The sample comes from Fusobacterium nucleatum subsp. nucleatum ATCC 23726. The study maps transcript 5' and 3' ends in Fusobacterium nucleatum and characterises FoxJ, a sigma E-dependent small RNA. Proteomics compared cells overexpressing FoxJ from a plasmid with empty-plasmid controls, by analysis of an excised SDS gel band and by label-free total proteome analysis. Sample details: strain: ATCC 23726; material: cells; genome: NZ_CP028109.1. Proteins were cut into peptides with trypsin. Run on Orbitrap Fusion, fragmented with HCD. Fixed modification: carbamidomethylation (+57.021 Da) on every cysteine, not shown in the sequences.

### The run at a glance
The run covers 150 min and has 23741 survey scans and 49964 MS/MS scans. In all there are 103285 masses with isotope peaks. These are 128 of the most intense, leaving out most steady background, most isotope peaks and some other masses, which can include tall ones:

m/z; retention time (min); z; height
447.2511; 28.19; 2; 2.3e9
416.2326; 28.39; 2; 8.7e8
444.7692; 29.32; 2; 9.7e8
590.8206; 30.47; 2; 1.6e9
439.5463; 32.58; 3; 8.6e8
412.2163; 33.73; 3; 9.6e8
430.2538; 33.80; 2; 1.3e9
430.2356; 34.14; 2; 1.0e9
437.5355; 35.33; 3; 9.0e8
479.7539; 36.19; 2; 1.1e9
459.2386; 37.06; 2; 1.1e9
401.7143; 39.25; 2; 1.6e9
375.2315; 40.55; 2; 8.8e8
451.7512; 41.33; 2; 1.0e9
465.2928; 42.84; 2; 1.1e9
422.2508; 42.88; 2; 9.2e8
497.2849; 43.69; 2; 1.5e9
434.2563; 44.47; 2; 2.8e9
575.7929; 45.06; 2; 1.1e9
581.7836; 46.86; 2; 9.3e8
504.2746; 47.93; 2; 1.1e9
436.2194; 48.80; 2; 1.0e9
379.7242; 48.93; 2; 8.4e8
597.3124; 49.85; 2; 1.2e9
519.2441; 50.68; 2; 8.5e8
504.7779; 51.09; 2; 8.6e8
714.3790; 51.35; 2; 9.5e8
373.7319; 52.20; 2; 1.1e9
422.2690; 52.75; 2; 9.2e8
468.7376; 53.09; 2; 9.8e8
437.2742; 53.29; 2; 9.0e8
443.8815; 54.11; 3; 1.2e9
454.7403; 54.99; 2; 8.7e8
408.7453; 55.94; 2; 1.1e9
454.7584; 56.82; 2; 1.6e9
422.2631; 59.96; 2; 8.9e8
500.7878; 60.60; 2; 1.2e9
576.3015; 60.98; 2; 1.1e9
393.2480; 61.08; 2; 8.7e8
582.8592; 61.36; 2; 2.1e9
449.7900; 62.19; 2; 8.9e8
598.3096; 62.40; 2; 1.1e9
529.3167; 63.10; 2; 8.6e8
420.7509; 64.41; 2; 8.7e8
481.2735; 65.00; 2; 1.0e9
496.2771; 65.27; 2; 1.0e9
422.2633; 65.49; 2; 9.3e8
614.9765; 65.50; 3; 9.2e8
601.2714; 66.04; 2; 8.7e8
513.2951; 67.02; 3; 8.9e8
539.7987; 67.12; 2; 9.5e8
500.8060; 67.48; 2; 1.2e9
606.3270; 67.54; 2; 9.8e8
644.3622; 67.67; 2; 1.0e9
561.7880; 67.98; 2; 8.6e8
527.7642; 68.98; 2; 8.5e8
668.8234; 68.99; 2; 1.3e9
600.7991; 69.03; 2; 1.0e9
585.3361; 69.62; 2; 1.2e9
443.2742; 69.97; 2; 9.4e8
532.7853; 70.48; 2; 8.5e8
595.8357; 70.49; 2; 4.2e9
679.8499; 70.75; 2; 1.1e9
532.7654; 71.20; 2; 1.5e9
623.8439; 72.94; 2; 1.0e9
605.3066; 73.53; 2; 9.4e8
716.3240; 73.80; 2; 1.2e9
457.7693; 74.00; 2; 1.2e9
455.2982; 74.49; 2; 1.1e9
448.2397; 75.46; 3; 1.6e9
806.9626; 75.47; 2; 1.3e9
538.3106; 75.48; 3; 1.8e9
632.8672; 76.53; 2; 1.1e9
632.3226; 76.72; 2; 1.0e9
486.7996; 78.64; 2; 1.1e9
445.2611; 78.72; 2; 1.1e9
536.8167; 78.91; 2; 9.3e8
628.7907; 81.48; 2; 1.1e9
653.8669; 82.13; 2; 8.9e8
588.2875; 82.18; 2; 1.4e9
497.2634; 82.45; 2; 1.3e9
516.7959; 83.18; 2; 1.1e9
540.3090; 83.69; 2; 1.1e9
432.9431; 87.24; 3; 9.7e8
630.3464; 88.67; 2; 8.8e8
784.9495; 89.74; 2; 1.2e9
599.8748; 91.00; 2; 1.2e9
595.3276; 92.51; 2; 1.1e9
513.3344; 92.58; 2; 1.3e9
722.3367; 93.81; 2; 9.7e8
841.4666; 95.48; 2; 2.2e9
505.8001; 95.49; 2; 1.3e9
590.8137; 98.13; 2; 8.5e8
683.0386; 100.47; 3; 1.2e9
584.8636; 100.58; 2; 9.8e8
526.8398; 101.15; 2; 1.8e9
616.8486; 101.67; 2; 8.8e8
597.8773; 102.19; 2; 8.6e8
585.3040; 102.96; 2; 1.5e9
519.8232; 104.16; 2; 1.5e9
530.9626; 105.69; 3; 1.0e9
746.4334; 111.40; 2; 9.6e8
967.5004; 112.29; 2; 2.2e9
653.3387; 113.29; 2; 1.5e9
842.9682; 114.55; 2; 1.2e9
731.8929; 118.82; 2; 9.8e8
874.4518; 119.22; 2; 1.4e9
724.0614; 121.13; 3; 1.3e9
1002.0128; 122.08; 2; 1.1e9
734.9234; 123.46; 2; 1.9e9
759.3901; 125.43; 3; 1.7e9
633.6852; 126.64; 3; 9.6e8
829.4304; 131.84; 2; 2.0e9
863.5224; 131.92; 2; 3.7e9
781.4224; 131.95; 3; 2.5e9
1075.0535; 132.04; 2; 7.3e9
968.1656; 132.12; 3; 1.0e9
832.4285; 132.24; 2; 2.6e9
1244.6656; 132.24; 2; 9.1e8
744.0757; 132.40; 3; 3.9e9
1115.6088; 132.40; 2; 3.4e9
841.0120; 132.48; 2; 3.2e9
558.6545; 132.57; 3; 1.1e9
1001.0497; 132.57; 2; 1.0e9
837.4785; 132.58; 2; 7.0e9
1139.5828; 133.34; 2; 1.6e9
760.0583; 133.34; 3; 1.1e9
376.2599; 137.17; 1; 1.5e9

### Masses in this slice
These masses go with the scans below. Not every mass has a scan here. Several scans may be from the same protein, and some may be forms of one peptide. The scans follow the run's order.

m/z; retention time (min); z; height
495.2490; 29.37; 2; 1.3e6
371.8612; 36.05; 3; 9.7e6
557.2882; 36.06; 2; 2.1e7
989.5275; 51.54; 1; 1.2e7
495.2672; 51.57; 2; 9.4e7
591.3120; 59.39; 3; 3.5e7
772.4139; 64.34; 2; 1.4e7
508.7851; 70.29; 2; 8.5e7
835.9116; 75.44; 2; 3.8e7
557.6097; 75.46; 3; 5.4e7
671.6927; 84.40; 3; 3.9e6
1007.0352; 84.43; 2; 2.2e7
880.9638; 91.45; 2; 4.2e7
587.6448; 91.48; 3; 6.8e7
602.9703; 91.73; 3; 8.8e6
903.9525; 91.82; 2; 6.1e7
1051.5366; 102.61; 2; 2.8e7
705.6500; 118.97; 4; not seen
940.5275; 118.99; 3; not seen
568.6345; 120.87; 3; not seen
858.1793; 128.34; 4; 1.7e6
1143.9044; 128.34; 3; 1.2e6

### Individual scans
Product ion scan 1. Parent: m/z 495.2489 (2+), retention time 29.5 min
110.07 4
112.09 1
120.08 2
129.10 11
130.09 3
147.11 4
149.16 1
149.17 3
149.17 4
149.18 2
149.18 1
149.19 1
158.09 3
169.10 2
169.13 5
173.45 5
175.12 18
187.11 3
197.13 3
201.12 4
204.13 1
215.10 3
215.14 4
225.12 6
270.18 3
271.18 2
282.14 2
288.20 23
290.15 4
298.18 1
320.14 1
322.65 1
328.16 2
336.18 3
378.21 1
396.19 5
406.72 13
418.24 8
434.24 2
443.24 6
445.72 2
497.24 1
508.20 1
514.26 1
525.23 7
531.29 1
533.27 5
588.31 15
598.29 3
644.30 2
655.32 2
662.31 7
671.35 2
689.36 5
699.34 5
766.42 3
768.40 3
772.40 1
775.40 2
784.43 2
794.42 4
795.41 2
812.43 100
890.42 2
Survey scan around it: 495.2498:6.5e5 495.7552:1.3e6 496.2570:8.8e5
Assignment: VDIEDKDR (confidence 0.99)
Protein: Phenylalanine--tRNA ligase beta subunit (pheT, Q8RHB5)
Fragment assignments: 175.12 is y(1), 418.24 is y(3), 662.31 is y(5), 533.27 is y(4), 290.15 is y(2), 187.11 is a(2), 215.10 is b(2), 158.09 is y(1)-NH3, 890.42 is y(7), 775.40 is y(6), 445.72 is y(7)++, 644.30 is y(5)-H2O, 112.09 is R-NH3 immonium, 322.65 is y(5)-H2O++

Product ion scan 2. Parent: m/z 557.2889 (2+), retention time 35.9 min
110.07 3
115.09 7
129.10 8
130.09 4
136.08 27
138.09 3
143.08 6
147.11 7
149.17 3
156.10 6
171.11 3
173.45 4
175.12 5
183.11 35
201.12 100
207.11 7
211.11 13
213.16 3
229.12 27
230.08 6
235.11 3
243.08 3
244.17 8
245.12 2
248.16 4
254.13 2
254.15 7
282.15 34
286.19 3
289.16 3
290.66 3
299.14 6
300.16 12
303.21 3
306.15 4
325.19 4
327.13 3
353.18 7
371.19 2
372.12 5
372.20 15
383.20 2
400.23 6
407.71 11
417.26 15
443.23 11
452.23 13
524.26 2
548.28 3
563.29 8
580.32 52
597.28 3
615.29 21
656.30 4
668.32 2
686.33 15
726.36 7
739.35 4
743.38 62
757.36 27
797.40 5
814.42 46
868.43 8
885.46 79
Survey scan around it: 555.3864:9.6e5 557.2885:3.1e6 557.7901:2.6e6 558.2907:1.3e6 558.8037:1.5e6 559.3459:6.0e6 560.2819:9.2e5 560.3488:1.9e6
Assignment: EVAAYYNRK (confidence 0.99)
Protein: Phenylalanine--tRNA ligase beta subunit (pheT, Q8RHB5)
Fragment assignments: 201.12 is a(2), 885.46 is y(7), 743.38 is y(5), 580.32 is y(4), 814.42 is y(6), 282.15 is b(3)-H2O, 136.08 is Y immonium, 229.12 is b(2), 372.20 is y(5)++, 417.26 is y(3), 211.11 is b(2)-H2O, 300.16 is b(3), 407.71 is y(6)++, 443.23 is y(7)++, 868.43 is y(7)-NH3, 563.29 is y(4)-NH3, 129.10 is y(1)-H2O, 726.36 is y(5)-NH3, 207.11 is internal AY-CO, 147.11 is y(1), 353.18 is b(4)-H2O, 115.09 is internal AA-CO, 400.23 is y(3)-NH3, 299.14 is internal YY-CO, 143.08 is internal AA, 797.40 is y(6)-NH3, 130.09 is y(1)-NH3, 306.15 is internal AAY, 171.11 is internal VA, 597.28 is internal YYNR, 303.21 is y(2), 235.11 is internal AY, 548.28 is prec-H2O++, 327.13 is internal YY, 286.19 is y(2)-NH3, 290.66 is y(4)++, 371.19 is b(4)

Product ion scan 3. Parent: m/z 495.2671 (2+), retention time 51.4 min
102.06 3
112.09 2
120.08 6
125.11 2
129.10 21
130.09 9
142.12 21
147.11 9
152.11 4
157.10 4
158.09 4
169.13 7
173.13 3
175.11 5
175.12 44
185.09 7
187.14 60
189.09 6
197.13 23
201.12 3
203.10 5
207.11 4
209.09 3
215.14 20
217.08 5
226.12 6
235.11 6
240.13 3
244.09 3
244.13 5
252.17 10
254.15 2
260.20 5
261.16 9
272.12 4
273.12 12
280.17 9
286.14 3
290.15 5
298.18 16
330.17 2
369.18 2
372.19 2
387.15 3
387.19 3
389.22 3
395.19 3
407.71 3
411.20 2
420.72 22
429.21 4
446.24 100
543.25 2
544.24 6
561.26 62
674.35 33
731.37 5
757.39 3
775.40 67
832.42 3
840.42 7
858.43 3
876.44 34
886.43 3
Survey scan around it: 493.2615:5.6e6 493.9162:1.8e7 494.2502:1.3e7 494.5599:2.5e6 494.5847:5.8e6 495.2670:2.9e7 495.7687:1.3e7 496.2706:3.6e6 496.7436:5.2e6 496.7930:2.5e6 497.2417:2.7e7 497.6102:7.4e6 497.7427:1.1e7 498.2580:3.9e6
Assignment: ITTLDGVDR (confidence 0.99)
Protein: Phenylalanine--tRNA ligase beta subunit (pheT, Q8RHB5)
Fragment assignments: 446.24 is y(4), 775.40 is y(7), 561.26 is y(5), 187.14 is a(2), 175.12 is y(1), 876.44 is y(8), 674.35 is y(6), 197.13 is b(2)-H2O, 129.10 is internal GV-CO, 215.14 is b(2), 298.18 is b(3)-H2O, 273.12 is y(2)-NH3, 185.09 is internal TT-H2O, 544.24 is y(5)-NH3, 290.15 is y(2), 175.11 is internal TT-CO, 203.10 is internal TT, 429.21 is y(4)-NH3, 158.09 is y(1)-NH3, 272.12 is internal DGV, 157.10 is internal GV, 858.43 is y(8)-H2O, 757.39 is y(7)-H2O, 387.19 is internal TLDG, 389.22 is y(3), 286.14 is internal LDG, 387.15 is internal DGVD, 543.25 is y(5)-H2O, 372.19 is y(3)-NH3, 112.09 is R-NH3 immonium, 330.17 is internal TLD

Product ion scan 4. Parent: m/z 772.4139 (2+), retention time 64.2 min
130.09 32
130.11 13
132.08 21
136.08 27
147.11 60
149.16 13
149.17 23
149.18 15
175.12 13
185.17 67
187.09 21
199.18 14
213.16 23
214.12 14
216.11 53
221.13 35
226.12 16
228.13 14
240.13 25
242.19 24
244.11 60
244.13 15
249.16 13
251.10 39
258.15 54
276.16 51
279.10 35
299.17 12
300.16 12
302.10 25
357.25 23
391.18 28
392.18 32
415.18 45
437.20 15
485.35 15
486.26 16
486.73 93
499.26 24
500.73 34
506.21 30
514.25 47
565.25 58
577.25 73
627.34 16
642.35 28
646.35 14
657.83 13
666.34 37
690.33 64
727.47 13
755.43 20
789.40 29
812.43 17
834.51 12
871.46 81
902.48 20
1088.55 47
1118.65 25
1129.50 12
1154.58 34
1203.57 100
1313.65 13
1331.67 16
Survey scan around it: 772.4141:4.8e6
Assignment: VLKN[Deamidated]GELVIADDEK (confidence 0.99)
Protein: Phenylalanine--tRNA ligase beta subunit (pheT, Q8RHB5)
Fragment assignments: 1203.57 is y(11), 577.25 is y(5), 185.17 is a(2), 690.33 is y(6), 147.11 is y(1), 258.15 is y(2)-H2O, 276.16 is y(2), 1088.55 is y(10), 415.18 is internal N[Deamidated]GEL, 666.34 is y(12)++, 130.09 is y(1)-NH3, 506.21 is y(4), 789.40 is y(7), 391.18 is y(3), 642.35 is b(6), 302.10 is internal N[Deamidated]GE, 242.19 is internal LK, 213.16 is b(2), 902.48 is y(8), 755.43 is b(7), 1331.67 is y(12), 244.13 is internal KN[Deamidated], 1313.65 is y(12)-H2O, 657.83 is y(12)-NH3++, 300.16 is internal GEL

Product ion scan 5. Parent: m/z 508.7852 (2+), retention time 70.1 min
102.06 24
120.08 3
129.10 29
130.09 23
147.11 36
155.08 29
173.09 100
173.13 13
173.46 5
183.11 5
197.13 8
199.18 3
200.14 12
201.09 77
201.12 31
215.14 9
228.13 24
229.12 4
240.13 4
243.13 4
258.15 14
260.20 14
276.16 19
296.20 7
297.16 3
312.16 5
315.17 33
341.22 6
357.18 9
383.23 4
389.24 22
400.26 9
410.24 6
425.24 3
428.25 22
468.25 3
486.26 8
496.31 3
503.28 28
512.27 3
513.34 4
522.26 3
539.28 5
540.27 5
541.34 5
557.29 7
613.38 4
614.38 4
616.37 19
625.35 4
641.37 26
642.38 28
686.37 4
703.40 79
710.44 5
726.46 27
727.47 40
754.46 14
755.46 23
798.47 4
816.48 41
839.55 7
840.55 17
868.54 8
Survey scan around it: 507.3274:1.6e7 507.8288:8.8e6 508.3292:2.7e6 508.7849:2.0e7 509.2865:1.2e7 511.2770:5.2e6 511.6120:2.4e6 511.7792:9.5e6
Assignment: AEISLNLEK (confidence 0.99)
Protein: Phenylalanine--tRNA ligase beta subunit (pheT, Q8RHB5)
Fragment assignments: 173.09 is a(2), 703.40 is y(6), 201.09 is b(2), 816.48 is y(7), 147.11 is y(1), 315.17 is internal SLN, 201.12 is internal IS, 129.10 is y(1)-H2O, 503.28 is y(4), 228.13 is internal LN, 102.06 is E immonium, 130.09 is y(1)-NH3, 389.24 is y(3), 428.25 is internal ISLN, 616.37 is y(5), 276.16 is y(2), 258.15 is y(2)-H2O, 173.13 is internal IS-CO, 200.14 is internal LN-CO, 357.18 is internal NLE, 215.14 is internal EI-CO, 486.26 is y(4)-NH3, 341.22 is internal LNL, 183.11 is internal IS-H2O, 243.13 is internal EI, 686.37 is y(6)-NH3, 798.47 is y(7)-H2O, 297.16 is internal SLN-H2O

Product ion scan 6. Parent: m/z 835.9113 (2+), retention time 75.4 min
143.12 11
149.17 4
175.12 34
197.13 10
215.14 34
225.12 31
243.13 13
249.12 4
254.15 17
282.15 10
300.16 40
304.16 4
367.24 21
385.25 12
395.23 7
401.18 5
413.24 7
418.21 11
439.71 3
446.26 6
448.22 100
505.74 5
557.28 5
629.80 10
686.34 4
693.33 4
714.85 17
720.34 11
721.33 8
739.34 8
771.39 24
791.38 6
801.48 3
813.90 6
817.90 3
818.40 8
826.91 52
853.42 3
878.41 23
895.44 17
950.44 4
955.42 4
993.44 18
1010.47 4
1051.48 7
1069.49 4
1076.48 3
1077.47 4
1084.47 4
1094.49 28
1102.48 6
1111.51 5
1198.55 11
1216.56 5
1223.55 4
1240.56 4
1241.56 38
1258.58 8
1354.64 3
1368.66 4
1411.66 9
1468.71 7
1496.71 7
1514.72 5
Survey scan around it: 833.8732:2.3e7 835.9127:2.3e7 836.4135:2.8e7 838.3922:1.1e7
Assignment: ELGIFTDSAYRNER (confidence 0.99)
Protein: Phenylalanine--tRNA ligase beta subunit (pheT, Q8RHB5)
Fragment assignments: 448.22 is y(7)++, 826.91 is prec-H2O++, 300.16 is b(3), 1241.56 is y(10)-NH3, 215.14 is a(2), 175.12 is y(1), 225.12 is b(2)-H2O, 1094.49 is y(9)-NH3, 771.39 is y(13)++, 878.41 is y(7)-NH3, 993.44 is y(8)-NH3, 714.85 is y(12)++, 895.44 is y(7), 243.13 is b(2), 385.25 is a(4), 720.34 is y(5)-NH3, 418.21 is y(3), 282.15 is b(3)-H2O, 629.80 is y(10)++, 1411.66 is y(12)-NH3, 1258.58 is y(10), 1496.71 is b(13), 395.23 is b(4)-H2O, 1468.71 is a(13), 413.24 is b(4), 791.38 is y(6)-NH3, 1111.51 is y(9), 557.28 is y(4)-NH3, 505.74 is y(8)++, 401.18 is y(3)-NH3, 249.12 is internal FT, 686.34 is y(11)++, 304.16 is y(2), 1010.47 is y(8), 1240.56 is y(10)-H2O, 1354.64 is y(11)-NH3, 439.71 is y(7)-NH3++

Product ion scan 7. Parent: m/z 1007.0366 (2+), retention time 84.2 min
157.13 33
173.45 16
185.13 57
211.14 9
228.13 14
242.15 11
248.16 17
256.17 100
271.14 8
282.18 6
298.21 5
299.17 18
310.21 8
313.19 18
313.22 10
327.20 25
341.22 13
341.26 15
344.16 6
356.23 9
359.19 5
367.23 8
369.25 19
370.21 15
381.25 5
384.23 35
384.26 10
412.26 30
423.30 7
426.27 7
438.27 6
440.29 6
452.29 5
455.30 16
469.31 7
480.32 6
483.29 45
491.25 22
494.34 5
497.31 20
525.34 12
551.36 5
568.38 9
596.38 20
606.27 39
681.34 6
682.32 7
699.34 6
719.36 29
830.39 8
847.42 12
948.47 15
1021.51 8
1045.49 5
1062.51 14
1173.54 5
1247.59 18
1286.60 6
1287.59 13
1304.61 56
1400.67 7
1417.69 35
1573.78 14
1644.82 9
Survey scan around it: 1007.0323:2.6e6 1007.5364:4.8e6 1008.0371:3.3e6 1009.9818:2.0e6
Assignment: AIAIAGVIGGQNTQIDNETK (confidence 0.99)
Protein: Phenylalanine--tRNA ligase beta subunit (pheT, Q8RHB5)
Fragment assignments: 256.17 is b(3), 185.13 is b(2), 1304.61 is y(12), 606.27 is y(5), 1417.69 is y(13), 157.13 is a(2), 719.36 is y(6), 327.20 is internal GVIG, 491.25 is y(4), 497.31 is b(6), 596.38 is b(7), 369.25 is b(4), 313.19 is internal AIAG, 1247.59 is y(11), 248.16 is y(2), 341.26 is a(4), 948.47 is y(8), 1062.51 is y(9), 1573.78 is y(15), 228.13 is internal AGV, 1287.59 is y(12)-NH3, 341.22 is internal IAGV, 847.42 is y(7), 242.15 is internal QI, 1644.82 is y(16), 568.38 is a(7), 830.39 is y(7)-NH3, 1400.67 is y(13)-NH3, 469.31 is a(6), 1286.60 is y(12)-H2O, 344.16 is internal QNT, 440.29 is b(5), 298.21 is internal IAI, 359.19 is y(3)-H2O, 1045.49 is y(9)-NH3, 1173.54 is y(10)-NH3

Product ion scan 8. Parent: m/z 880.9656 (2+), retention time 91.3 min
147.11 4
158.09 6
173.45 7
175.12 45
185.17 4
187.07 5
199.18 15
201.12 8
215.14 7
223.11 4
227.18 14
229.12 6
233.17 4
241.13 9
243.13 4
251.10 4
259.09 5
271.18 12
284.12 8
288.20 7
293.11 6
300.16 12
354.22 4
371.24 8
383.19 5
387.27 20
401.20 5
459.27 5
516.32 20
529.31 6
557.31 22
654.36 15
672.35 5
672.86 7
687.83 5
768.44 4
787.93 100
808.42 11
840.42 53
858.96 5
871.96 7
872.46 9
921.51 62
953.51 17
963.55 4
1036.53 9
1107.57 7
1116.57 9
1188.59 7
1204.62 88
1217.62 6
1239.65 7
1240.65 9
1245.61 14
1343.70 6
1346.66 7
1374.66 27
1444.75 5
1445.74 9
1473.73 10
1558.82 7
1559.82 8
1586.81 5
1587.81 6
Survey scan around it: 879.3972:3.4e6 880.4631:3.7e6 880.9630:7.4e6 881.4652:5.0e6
Assignment: ADLTRPADIYEEVIR (confidence 0.99)
Protein: Phenylalanine--tRNA ligase beta subunit (pheT, Q8RHB5)
Fragment assignments: 787.93 is y(13)++, 1204.62 is y(10), 921.51 is y(7), 840.42 is b(8), 175.12 is y(1), 1374.66 is b(12), 557.31 is b(5), 516.32 is y(4), 387.27 is y(3), 953.51 is b(9), 654.36 is b(6), 1245.61 is b(11), 271.18 is y(2)-NH3, 300.16 is b(3), 808.42 is y(6), 1473.73 is b(13), 1036.53 is y(8), 1116.57 is b(10), 1445.74 is a(13), 872.46 is prec-NH3++, 201.12 is internal DL-CO, 371.24 is internal LTR, 1559.82 is a(14) isotope, 284.12 is internal PAD, 1346.66 is a(12), 288.20 is y(2), 215.14 is internal LT, 1558.82 is a(14), 1107.57 is y(9), 672.86 is y(11)-NH3++ isotope, 871.96 is prec-H2O++, 529.31 is a(5), 1587.81 is b(14) isotope, 158.09 is y(1)-NH3, 293.11 is internal YE, 229.12 is internal DL, 1343.70 is y(11)-NH3, 1217.62 is a(11), 1444.75 is y(12)-NH3, 672.35 is y(11)-NH3++, 383.19 is b(4)-H2O, 401.20 is b(4), 187.07 is b(2), 687.83 is b(12)++, 259.09 is internal EE, 1586.81 is b(14)

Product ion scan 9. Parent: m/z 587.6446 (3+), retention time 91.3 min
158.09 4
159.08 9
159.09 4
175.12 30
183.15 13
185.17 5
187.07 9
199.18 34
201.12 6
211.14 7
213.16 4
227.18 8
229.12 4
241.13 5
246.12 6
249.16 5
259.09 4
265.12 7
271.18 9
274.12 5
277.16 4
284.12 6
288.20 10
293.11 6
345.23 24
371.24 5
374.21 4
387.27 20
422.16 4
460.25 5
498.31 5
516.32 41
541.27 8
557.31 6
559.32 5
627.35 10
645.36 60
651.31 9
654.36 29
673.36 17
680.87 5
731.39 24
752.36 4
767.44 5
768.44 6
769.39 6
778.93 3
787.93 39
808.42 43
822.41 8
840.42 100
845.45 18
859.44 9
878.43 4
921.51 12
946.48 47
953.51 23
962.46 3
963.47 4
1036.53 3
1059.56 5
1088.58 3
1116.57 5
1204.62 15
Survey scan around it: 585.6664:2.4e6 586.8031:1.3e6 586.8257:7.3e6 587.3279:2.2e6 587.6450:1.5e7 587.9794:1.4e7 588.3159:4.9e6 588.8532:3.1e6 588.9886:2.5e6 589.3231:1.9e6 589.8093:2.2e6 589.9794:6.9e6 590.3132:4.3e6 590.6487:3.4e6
The same neutral mass as scan 8, in a different charge state and at about the same time. Shared peaks include scan 8's y(2), y(3), y(4), y(6), y(7), y(8), y(10) and y(13)++.
Assignment: ADLTRPADIYEEVIR (confidence 0.99)
Protein: Phenylalanine--tRNA ligase beta subunit (pheT, Q8RHB5)
Fragment assignments: 840.42 is b(8), 645.36 is y(5), 808.42 is y(6), 516.32 is y(4), 787.93 is y(13)++, 175.12 is y(1), 654.36 is b(6), 731.39 is y(12)++, 953.51 is b(9), 387.27 is y(3), 845.45 is y(14)++, 1204.62 is y(10), 921.51 is y(7), 288.20 is y(2), 627.35 is y(5)-H2O, 187.07 is b(2), 159.08 is a(2), 271.18 is y(2)-NH3, 822.41 is b(8)-H2O, 265.12 is internal YE-CO, 284.12 is internal PAD, 201.12 is internal DL-CO, 557.31 is b(5), 293.11 is internal YE, 249.16 is internal IY-CO, 185.17 is internal VI-CO, 680.87 is y(11)++, 371.24 is internal LTR, 498.31 is y(4)-H2O, 1116.57 is b(10), 213.16 is internal VI, 422.16 is internal YEE, 277.16 is internal IY, 259.09 is internal EE, 158.09 is y(1)-NH3, 229.12 is internal DL, 1036.53 is y(8), 1088.58 is a(10), 778.93 is y(13)-H2O++

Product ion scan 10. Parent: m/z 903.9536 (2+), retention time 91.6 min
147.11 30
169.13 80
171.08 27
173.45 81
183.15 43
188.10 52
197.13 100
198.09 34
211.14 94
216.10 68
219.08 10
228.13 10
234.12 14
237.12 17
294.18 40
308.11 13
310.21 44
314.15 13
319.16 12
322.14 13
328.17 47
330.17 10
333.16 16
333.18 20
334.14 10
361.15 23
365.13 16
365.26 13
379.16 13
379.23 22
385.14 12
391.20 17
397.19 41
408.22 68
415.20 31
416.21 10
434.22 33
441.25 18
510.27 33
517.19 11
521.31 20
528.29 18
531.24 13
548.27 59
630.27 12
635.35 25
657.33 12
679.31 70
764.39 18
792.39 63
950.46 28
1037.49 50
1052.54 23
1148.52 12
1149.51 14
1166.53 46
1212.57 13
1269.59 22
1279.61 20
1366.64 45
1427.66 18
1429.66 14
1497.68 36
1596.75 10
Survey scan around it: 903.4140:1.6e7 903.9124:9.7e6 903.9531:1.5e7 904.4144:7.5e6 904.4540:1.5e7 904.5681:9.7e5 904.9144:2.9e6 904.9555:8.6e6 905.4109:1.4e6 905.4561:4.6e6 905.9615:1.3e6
Assignment: IPVMSIESGEENINFK (confidence 0.99)
Protein: Phenylalanine--tRNA ligase beta subunit (pheT, Q8RHB5)
Fragment assignments: 211.14 is b(2), 408.22 is y(3), 1037.49 is y(9), 328.17 is internal PVM, 1166.53 is y(10), 1366.64 is y(12), 310.21 is b(3), 183.15 is a(2), 294.18 is y(2), 1497.68 is y(13), 510.27 is b(5)-H2O, 415.20 is internal PVMS, 147.11 is y(1), 950.46 is y(8), 635.35 is y(5), 521.31 is y(4), 1279.61 is y(11), 441.25 is b(4), 528.29 is b(5), 764.39 is y(6), 391.20 is y(3)-NH3, 1149.51 is y(10)-NH3, 1148.52 is y(10)-H2O, 657.33 is internal PVMSIE, 1596.75 is y(14), 330.17 is internal SIE
Probable co-eluting peptide: NTYGTGCFLLMNTGEK [z=2] - 216.10 is b(2), 333.18 is y(3), 379.16 is b(3), 434.22 is y(4), 548.27 is y(5), 679.31 is y(6), 792.39 is y(7), 1052.54 is y(9), 1212.57 is y(10), 1269.59 is y(11), 1427.66 is y(13)

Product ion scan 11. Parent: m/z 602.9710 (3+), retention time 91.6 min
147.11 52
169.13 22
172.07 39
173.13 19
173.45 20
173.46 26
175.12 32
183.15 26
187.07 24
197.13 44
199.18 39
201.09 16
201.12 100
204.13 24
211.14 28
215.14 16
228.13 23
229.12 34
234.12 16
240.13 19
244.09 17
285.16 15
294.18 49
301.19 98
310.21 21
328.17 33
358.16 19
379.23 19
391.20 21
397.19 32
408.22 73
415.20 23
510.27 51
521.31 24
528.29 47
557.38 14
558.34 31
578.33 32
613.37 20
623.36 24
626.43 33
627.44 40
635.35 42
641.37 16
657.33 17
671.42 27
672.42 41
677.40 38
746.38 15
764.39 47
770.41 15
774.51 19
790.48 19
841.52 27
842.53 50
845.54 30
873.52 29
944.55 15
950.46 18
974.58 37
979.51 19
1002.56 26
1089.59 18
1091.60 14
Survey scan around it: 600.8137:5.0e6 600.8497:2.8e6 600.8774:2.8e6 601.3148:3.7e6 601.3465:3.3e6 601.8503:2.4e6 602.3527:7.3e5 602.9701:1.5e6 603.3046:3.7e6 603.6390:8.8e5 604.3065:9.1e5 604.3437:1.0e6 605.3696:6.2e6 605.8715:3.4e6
The same neutral mass as scan 10, in a different charge state and at about the same time. Recurring here: scan 10's b(5), y(1), y(2), y(3), y(4), y(5), y(6) and y(8).
Assignment: IPVMSIESGEENINFK (confidence 0.99)
Protein: Phenylalanine--tRNA ligase beta subunit (pheT, Q8RHB5)
Fragment assignments: 408.22 is y(3), 147.11 is y(1), 510.27 is b(5)-H2O, 294.18 is y(2), 528.29 is b(5), 764.39 is y(6), 635.35 is y(5), 328.17 is internal PVM, 211.14 is b(2), 183.15 is a(2), 623.36 is b(6)-H2O, 521.31 is y(4), 415.20 is internal PVMS, 391.20 is y(3)-NH3, 310.21 is b(3), 613.37 is a(6), 950.46 is y(8), 657.33 is internal PVMSIE, 641.37 is b(6), 746.38 is y(6)-H2O, 770.41 is b(7)

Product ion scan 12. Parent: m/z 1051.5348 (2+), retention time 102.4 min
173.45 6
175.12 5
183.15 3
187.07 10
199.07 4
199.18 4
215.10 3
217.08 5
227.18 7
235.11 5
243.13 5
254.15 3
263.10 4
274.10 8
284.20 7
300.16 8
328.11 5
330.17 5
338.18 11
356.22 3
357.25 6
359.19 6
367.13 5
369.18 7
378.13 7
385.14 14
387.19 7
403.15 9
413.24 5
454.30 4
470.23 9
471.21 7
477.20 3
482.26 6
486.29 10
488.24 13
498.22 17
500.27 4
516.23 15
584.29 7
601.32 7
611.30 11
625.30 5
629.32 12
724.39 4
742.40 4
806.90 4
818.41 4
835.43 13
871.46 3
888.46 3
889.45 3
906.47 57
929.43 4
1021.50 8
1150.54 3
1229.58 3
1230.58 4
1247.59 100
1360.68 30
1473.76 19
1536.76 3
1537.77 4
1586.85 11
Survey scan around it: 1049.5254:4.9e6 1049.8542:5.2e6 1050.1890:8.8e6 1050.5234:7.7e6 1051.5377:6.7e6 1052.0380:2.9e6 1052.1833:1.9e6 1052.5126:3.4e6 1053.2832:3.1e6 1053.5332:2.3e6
Assignment: ESEGIIILPEDAPIGTEYR (confidence 0.99)
Protein: Phenylalanine--tRNA ligase beta subunit (pheT, Q8RHB5)
Fragment assignments: 1247.59 is y(11), 906.47 is y(8), 1360.68 is y(12), 1473.76 is y(13), 498.22 is b(5)-H2O, 516.23 is b(5), 385.14 is b(4)-H2O, 488.24 is a(5), 835.43 is y(7), 629.32 is b(6), 611.30 is b(6)-H2O, 1586.85 is y(14), 338.18 is y(2), 187.07 is internal EG, 403.15 is b(4), 1021.50 is y(9), 274.10 is internal SEG, 300.16 is internal EGI, 284.20 is internal GII, 227.18 is internal II, 387.19 is internal SEGI, 601.32 is a(6), 328.11 is b(3)-H2O, 413.24 is internal EGII, 625.30 is y(5), 217.08 is b(2), 175.12 is y(1), 199.07 is b(2)-H2O, 1230.58 is y(11)-NH3, 742.40 is b(7), 818.41 is y(7)-NH3, 199.18 is internal II-CO, 724.39 is b(7)-H2O, 1229.58 is y(11)-H2O, 1150.54 is y(10), 888.46 is y(8)-H2O

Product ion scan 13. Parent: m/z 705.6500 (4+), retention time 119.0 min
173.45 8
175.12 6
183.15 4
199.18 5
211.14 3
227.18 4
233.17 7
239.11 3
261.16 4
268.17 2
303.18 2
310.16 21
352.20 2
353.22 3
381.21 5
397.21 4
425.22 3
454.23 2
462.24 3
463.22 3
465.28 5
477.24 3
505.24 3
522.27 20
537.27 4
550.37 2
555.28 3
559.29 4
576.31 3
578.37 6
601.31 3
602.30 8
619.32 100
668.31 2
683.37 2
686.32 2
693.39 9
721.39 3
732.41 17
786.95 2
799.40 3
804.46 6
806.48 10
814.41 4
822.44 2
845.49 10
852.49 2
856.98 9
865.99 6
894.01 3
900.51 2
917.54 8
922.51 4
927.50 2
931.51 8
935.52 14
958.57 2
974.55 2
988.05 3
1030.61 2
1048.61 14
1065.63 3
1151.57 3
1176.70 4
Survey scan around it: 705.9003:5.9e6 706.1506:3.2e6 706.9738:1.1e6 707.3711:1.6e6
Assignment: ILTHLDIELKPLGEGTMLLIPPSYR (confidence 0.99)
Protein: Phenylalanine--tRNA ligase beta subunit (pheT, Q8RHB5)
Fragment assignments: 619.32 is y(5), 310.16 is y(5)++, 522.27 is y(4), 732.41 is y(6), 1048.61 is b(9), 935.52 is b(8), 845.49 is y(7), 806.48 is b(7), 693.39 is b(6), 856.98 is b(16)-H2O++, 602.30 is y(5)-NH3, 931.51 is b(17)++, 578.37 is b(5), 865.99 is b(16)++, 175.12 is y(1), 465.28 is b(4), 199.18 is a(2), 227.18 is b(2), 397.21 is internal PLGE, 922.51 is b(17)-H2O++, 1176.70 is b(10), 183.15 is internal PL-CO, 505.24 is y(4)-NH3, 601.31 is y(5)-H2O, 211.14 is internal PL, 988.05 is b(18)++, 425.22 is y(3), 555.28 is internal PLGEGT, 239.11 is internal TH, 958.57 is y(8), 268.17 is internal PLG, 550.37 is a(5), 822.44 is y(15)++, 786.95 is b(14)++, 454.23 is internal PLGEG, 352.20 is internal LTH

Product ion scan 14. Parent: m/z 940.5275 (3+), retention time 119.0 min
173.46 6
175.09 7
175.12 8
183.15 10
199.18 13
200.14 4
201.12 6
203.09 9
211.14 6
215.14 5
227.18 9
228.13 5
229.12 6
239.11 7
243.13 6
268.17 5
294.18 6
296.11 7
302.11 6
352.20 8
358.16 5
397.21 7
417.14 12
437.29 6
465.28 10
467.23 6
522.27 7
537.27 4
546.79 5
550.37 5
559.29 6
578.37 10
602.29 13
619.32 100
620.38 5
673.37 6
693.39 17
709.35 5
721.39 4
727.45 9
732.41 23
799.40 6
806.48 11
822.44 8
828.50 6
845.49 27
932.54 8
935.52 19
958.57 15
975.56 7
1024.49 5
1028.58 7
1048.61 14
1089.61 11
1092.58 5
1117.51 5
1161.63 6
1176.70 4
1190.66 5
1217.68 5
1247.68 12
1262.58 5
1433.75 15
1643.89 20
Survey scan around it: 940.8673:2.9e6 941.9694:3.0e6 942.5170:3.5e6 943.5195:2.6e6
Same neutral mass as scan 13, in a different charge state and at about the same time. Recurring here: scan 13's b(10), y(1), y(4), y(5), y(6), y(7), y(8) and y(15)++.
Assignment: ILTHLDIELKPLGEGTMLLIPPSYR (confidence 0.99)
Protein: Phenylalanine--tRNA ligase beta subunit (pheT, Q8RHB5)
Fragment assignments: 619.32 is y(5), 845.49 is y(7), 732.41 is y(6), 1643.89 is y(15), 935.52 is b(8), 693.39 is b(6), 958.57 is y(8), 1433.75 is y(13), 1048.61 is b(9), 199.18 is a(2), 602.29 is y(5)-NH3, 1247.68 is y(11), 1089.61 is y(9), 806.48 is b(7), 183.15 is internal PL-CO, 465.28 is b(4), 578.37 is b(5), 227.18 is b(2), 175.12 is y(1), 822.44 is y(15)++, 352.20 is internal LTH, 239.11 is internal TH, 522.27 is y(4), 397.21 is internal PLGE, 243.13 is internal IE, 201.12 is internal LD-CO, 229.12 is internal LD, 437.29 is a(4), 211.14 is internal PL, 467.23 is internal THLD, 215.14 is internal LT, 358.16 is internal DIE, 550.37 is a(5), 268.17 is internal PLG, 1190.66 is y(10), 1176.70 is b(10)

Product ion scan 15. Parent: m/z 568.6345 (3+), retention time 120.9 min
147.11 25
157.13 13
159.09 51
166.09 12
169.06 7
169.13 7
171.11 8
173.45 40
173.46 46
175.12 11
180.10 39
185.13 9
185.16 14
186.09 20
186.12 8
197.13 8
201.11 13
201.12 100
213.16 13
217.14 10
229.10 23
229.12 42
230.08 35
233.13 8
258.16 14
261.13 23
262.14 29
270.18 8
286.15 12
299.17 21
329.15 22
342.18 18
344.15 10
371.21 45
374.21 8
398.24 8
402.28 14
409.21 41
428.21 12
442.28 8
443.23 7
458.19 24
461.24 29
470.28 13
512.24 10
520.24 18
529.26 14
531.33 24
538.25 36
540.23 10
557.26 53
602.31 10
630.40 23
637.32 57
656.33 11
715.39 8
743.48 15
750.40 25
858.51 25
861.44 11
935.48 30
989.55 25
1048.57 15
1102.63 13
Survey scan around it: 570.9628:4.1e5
Assignment: DLDNVVIGQIVEFDK (confidence 0.99)
Protein: Phenylalanine--tRNA ligase beta subunit (pheT, Q8RHB5)
Fragment assignments: 201.12 is a(2), 637.32 is y(5), 557.26 is b(5), 229.12 is b(2), 409.21 is y(3), 538.25 is y(4), 935.48 is y(8), 262.14 is y(2), 147.11 is y(1), 750.40 is y(6), 458.19 is b(4), 329.15 is internal DNV, 299.17 is internal IGQ, 520.24 is y(4)-H2O, 1048.57 is y(9), 529.26 is a(5), 428.21 is internal DNVV, 656.33 is b(6), 861.44 is y(7)-NH3, 540.23 is b(5)-NH3, 344.15 is b(3), 270.18 is internal VIG, 398.24 is internal VIGQ

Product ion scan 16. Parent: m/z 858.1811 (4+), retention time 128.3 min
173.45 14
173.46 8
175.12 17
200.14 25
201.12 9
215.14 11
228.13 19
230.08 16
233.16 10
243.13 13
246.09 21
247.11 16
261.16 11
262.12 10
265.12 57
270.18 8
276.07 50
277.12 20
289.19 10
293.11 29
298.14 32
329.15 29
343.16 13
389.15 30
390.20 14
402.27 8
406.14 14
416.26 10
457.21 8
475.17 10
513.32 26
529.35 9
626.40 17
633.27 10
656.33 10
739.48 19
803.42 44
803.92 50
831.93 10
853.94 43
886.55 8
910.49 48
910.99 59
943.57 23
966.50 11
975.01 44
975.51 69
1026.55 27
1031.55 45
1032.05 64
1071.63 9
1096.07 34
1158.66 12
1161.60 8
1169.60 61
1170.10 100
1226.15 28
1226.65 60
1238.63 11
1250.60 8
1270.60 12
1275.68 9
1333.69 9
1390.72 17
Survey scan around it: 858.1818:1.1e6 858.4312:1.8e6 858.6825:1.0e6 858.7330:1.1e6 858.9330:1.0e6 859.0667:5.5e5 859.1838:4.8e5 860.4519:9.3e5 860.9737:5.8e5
Assignment: EYMNLNDVIFELEITPNRPDCLSHIGIAR (confidence 0.99)
Protein: Phenylalanine--tRNA ligase beta subunit (pheT, Q8RHB5)
Fragment assignments: 1170.10 is y(20)++ isotope, 975.51 is y(17)++ isotope, 1032.05 is y(18)++ isotope, 1169.60 is y(20)++, 1226.65 is y(21)++ isotope, 910.99 is y(16)++ isotope, 265.12 is a(2), 803.92 is y(14)++ isotope, 910.49 is y(16)++, 1031.55 is y(18)++, 975.01 is y(17)++, 803.42 is y(14)++, 853.94 is y(15)++, 1096.07 is y(19)++, 389.15 is internal DCL, 329.15 is internal NDV, 293.11 is b(2), 1226.15 is y(21)++, 1026.55 is y(9), 175.12 is y(1), 406.14 is b(3)-H2O, 390.20 is internal IFE, 343.16 is internal LND, 966.50 is y(17)-NH3++, 1238.63 is y(11), 416.26 is y(4), 633.27 is b(5)-H2O, 529.35 is y(5), 1275.68 is y(22)++, 457.21 is internal NLND

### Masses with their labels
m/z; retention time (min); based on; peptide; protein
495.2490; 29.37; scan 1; VDIEDKDR; pheT
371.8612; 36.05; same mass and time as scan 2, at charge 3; EVAAYYNRK; pheT
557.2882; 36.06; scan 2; EVAAYYNRK; pheT
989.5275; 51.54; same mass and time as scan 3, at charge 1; ITTLDGVDR; pheT
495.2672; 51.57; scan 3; ITTLDGVDR; pheT
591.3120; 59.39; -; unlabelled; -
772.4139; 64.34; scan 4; VLKN[Deamidated]GELVIADDEK; pheT
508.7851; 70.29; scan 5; AEISLNLEK; pheT
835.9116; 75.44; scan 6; ELGIFTDSAYRNER; pheT
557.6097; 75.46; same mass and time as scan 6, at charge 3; ELGIFTDSAYRNER; pheT
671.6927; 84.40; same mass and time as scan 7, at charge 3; AIAIAGVIGGQNTQIDNETK; pheT
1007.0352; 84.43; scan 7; AIAIAGVIGGQNTQIDNETK; pheT
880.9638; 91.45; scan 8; ADLTRPADIYEEVIR; pheT
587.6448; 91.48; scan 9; ADLTRPADIYEEVIR; pheT
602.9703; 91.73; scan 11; IPVMSIESGEENINFK; pheT
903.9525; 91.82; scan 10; IPVMSIESGEENINFK; pheT
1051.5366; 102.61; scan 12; ESEGIIILPEDAPIGTEYR; pheT
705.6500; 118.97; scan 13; ILTHLDIELKPLGEGTMLLIPPSYR; pheT
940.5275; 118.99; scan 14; ILTHLDIELKPLGEGTMLLIPPSYR; pheT
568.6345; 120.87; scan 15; DLDNVVIGQIVEFDK; pheT
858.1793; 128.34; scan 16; EYMNLNDVIFELEITPNRPDCLSHIGIAR; pheT
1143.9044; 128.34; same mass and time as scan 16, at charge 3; EYMNLNDVIFELEITPNRPDCLSHIGIAR; pheT

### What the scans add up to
- Scans 1, 2, 3, 4, 5, 6, 7, 8, 9, 10, 11, 12, 13, 14, 15 and 16: 13 peptides of Phenylalanine--tRNA ligase beta subunit (pheT, Q8RHB5). These scans cover residues 41-55, 130-186, 207-214, 288-330, 350-363, 404-412, 429-468 and 479-494 of its 798 residues.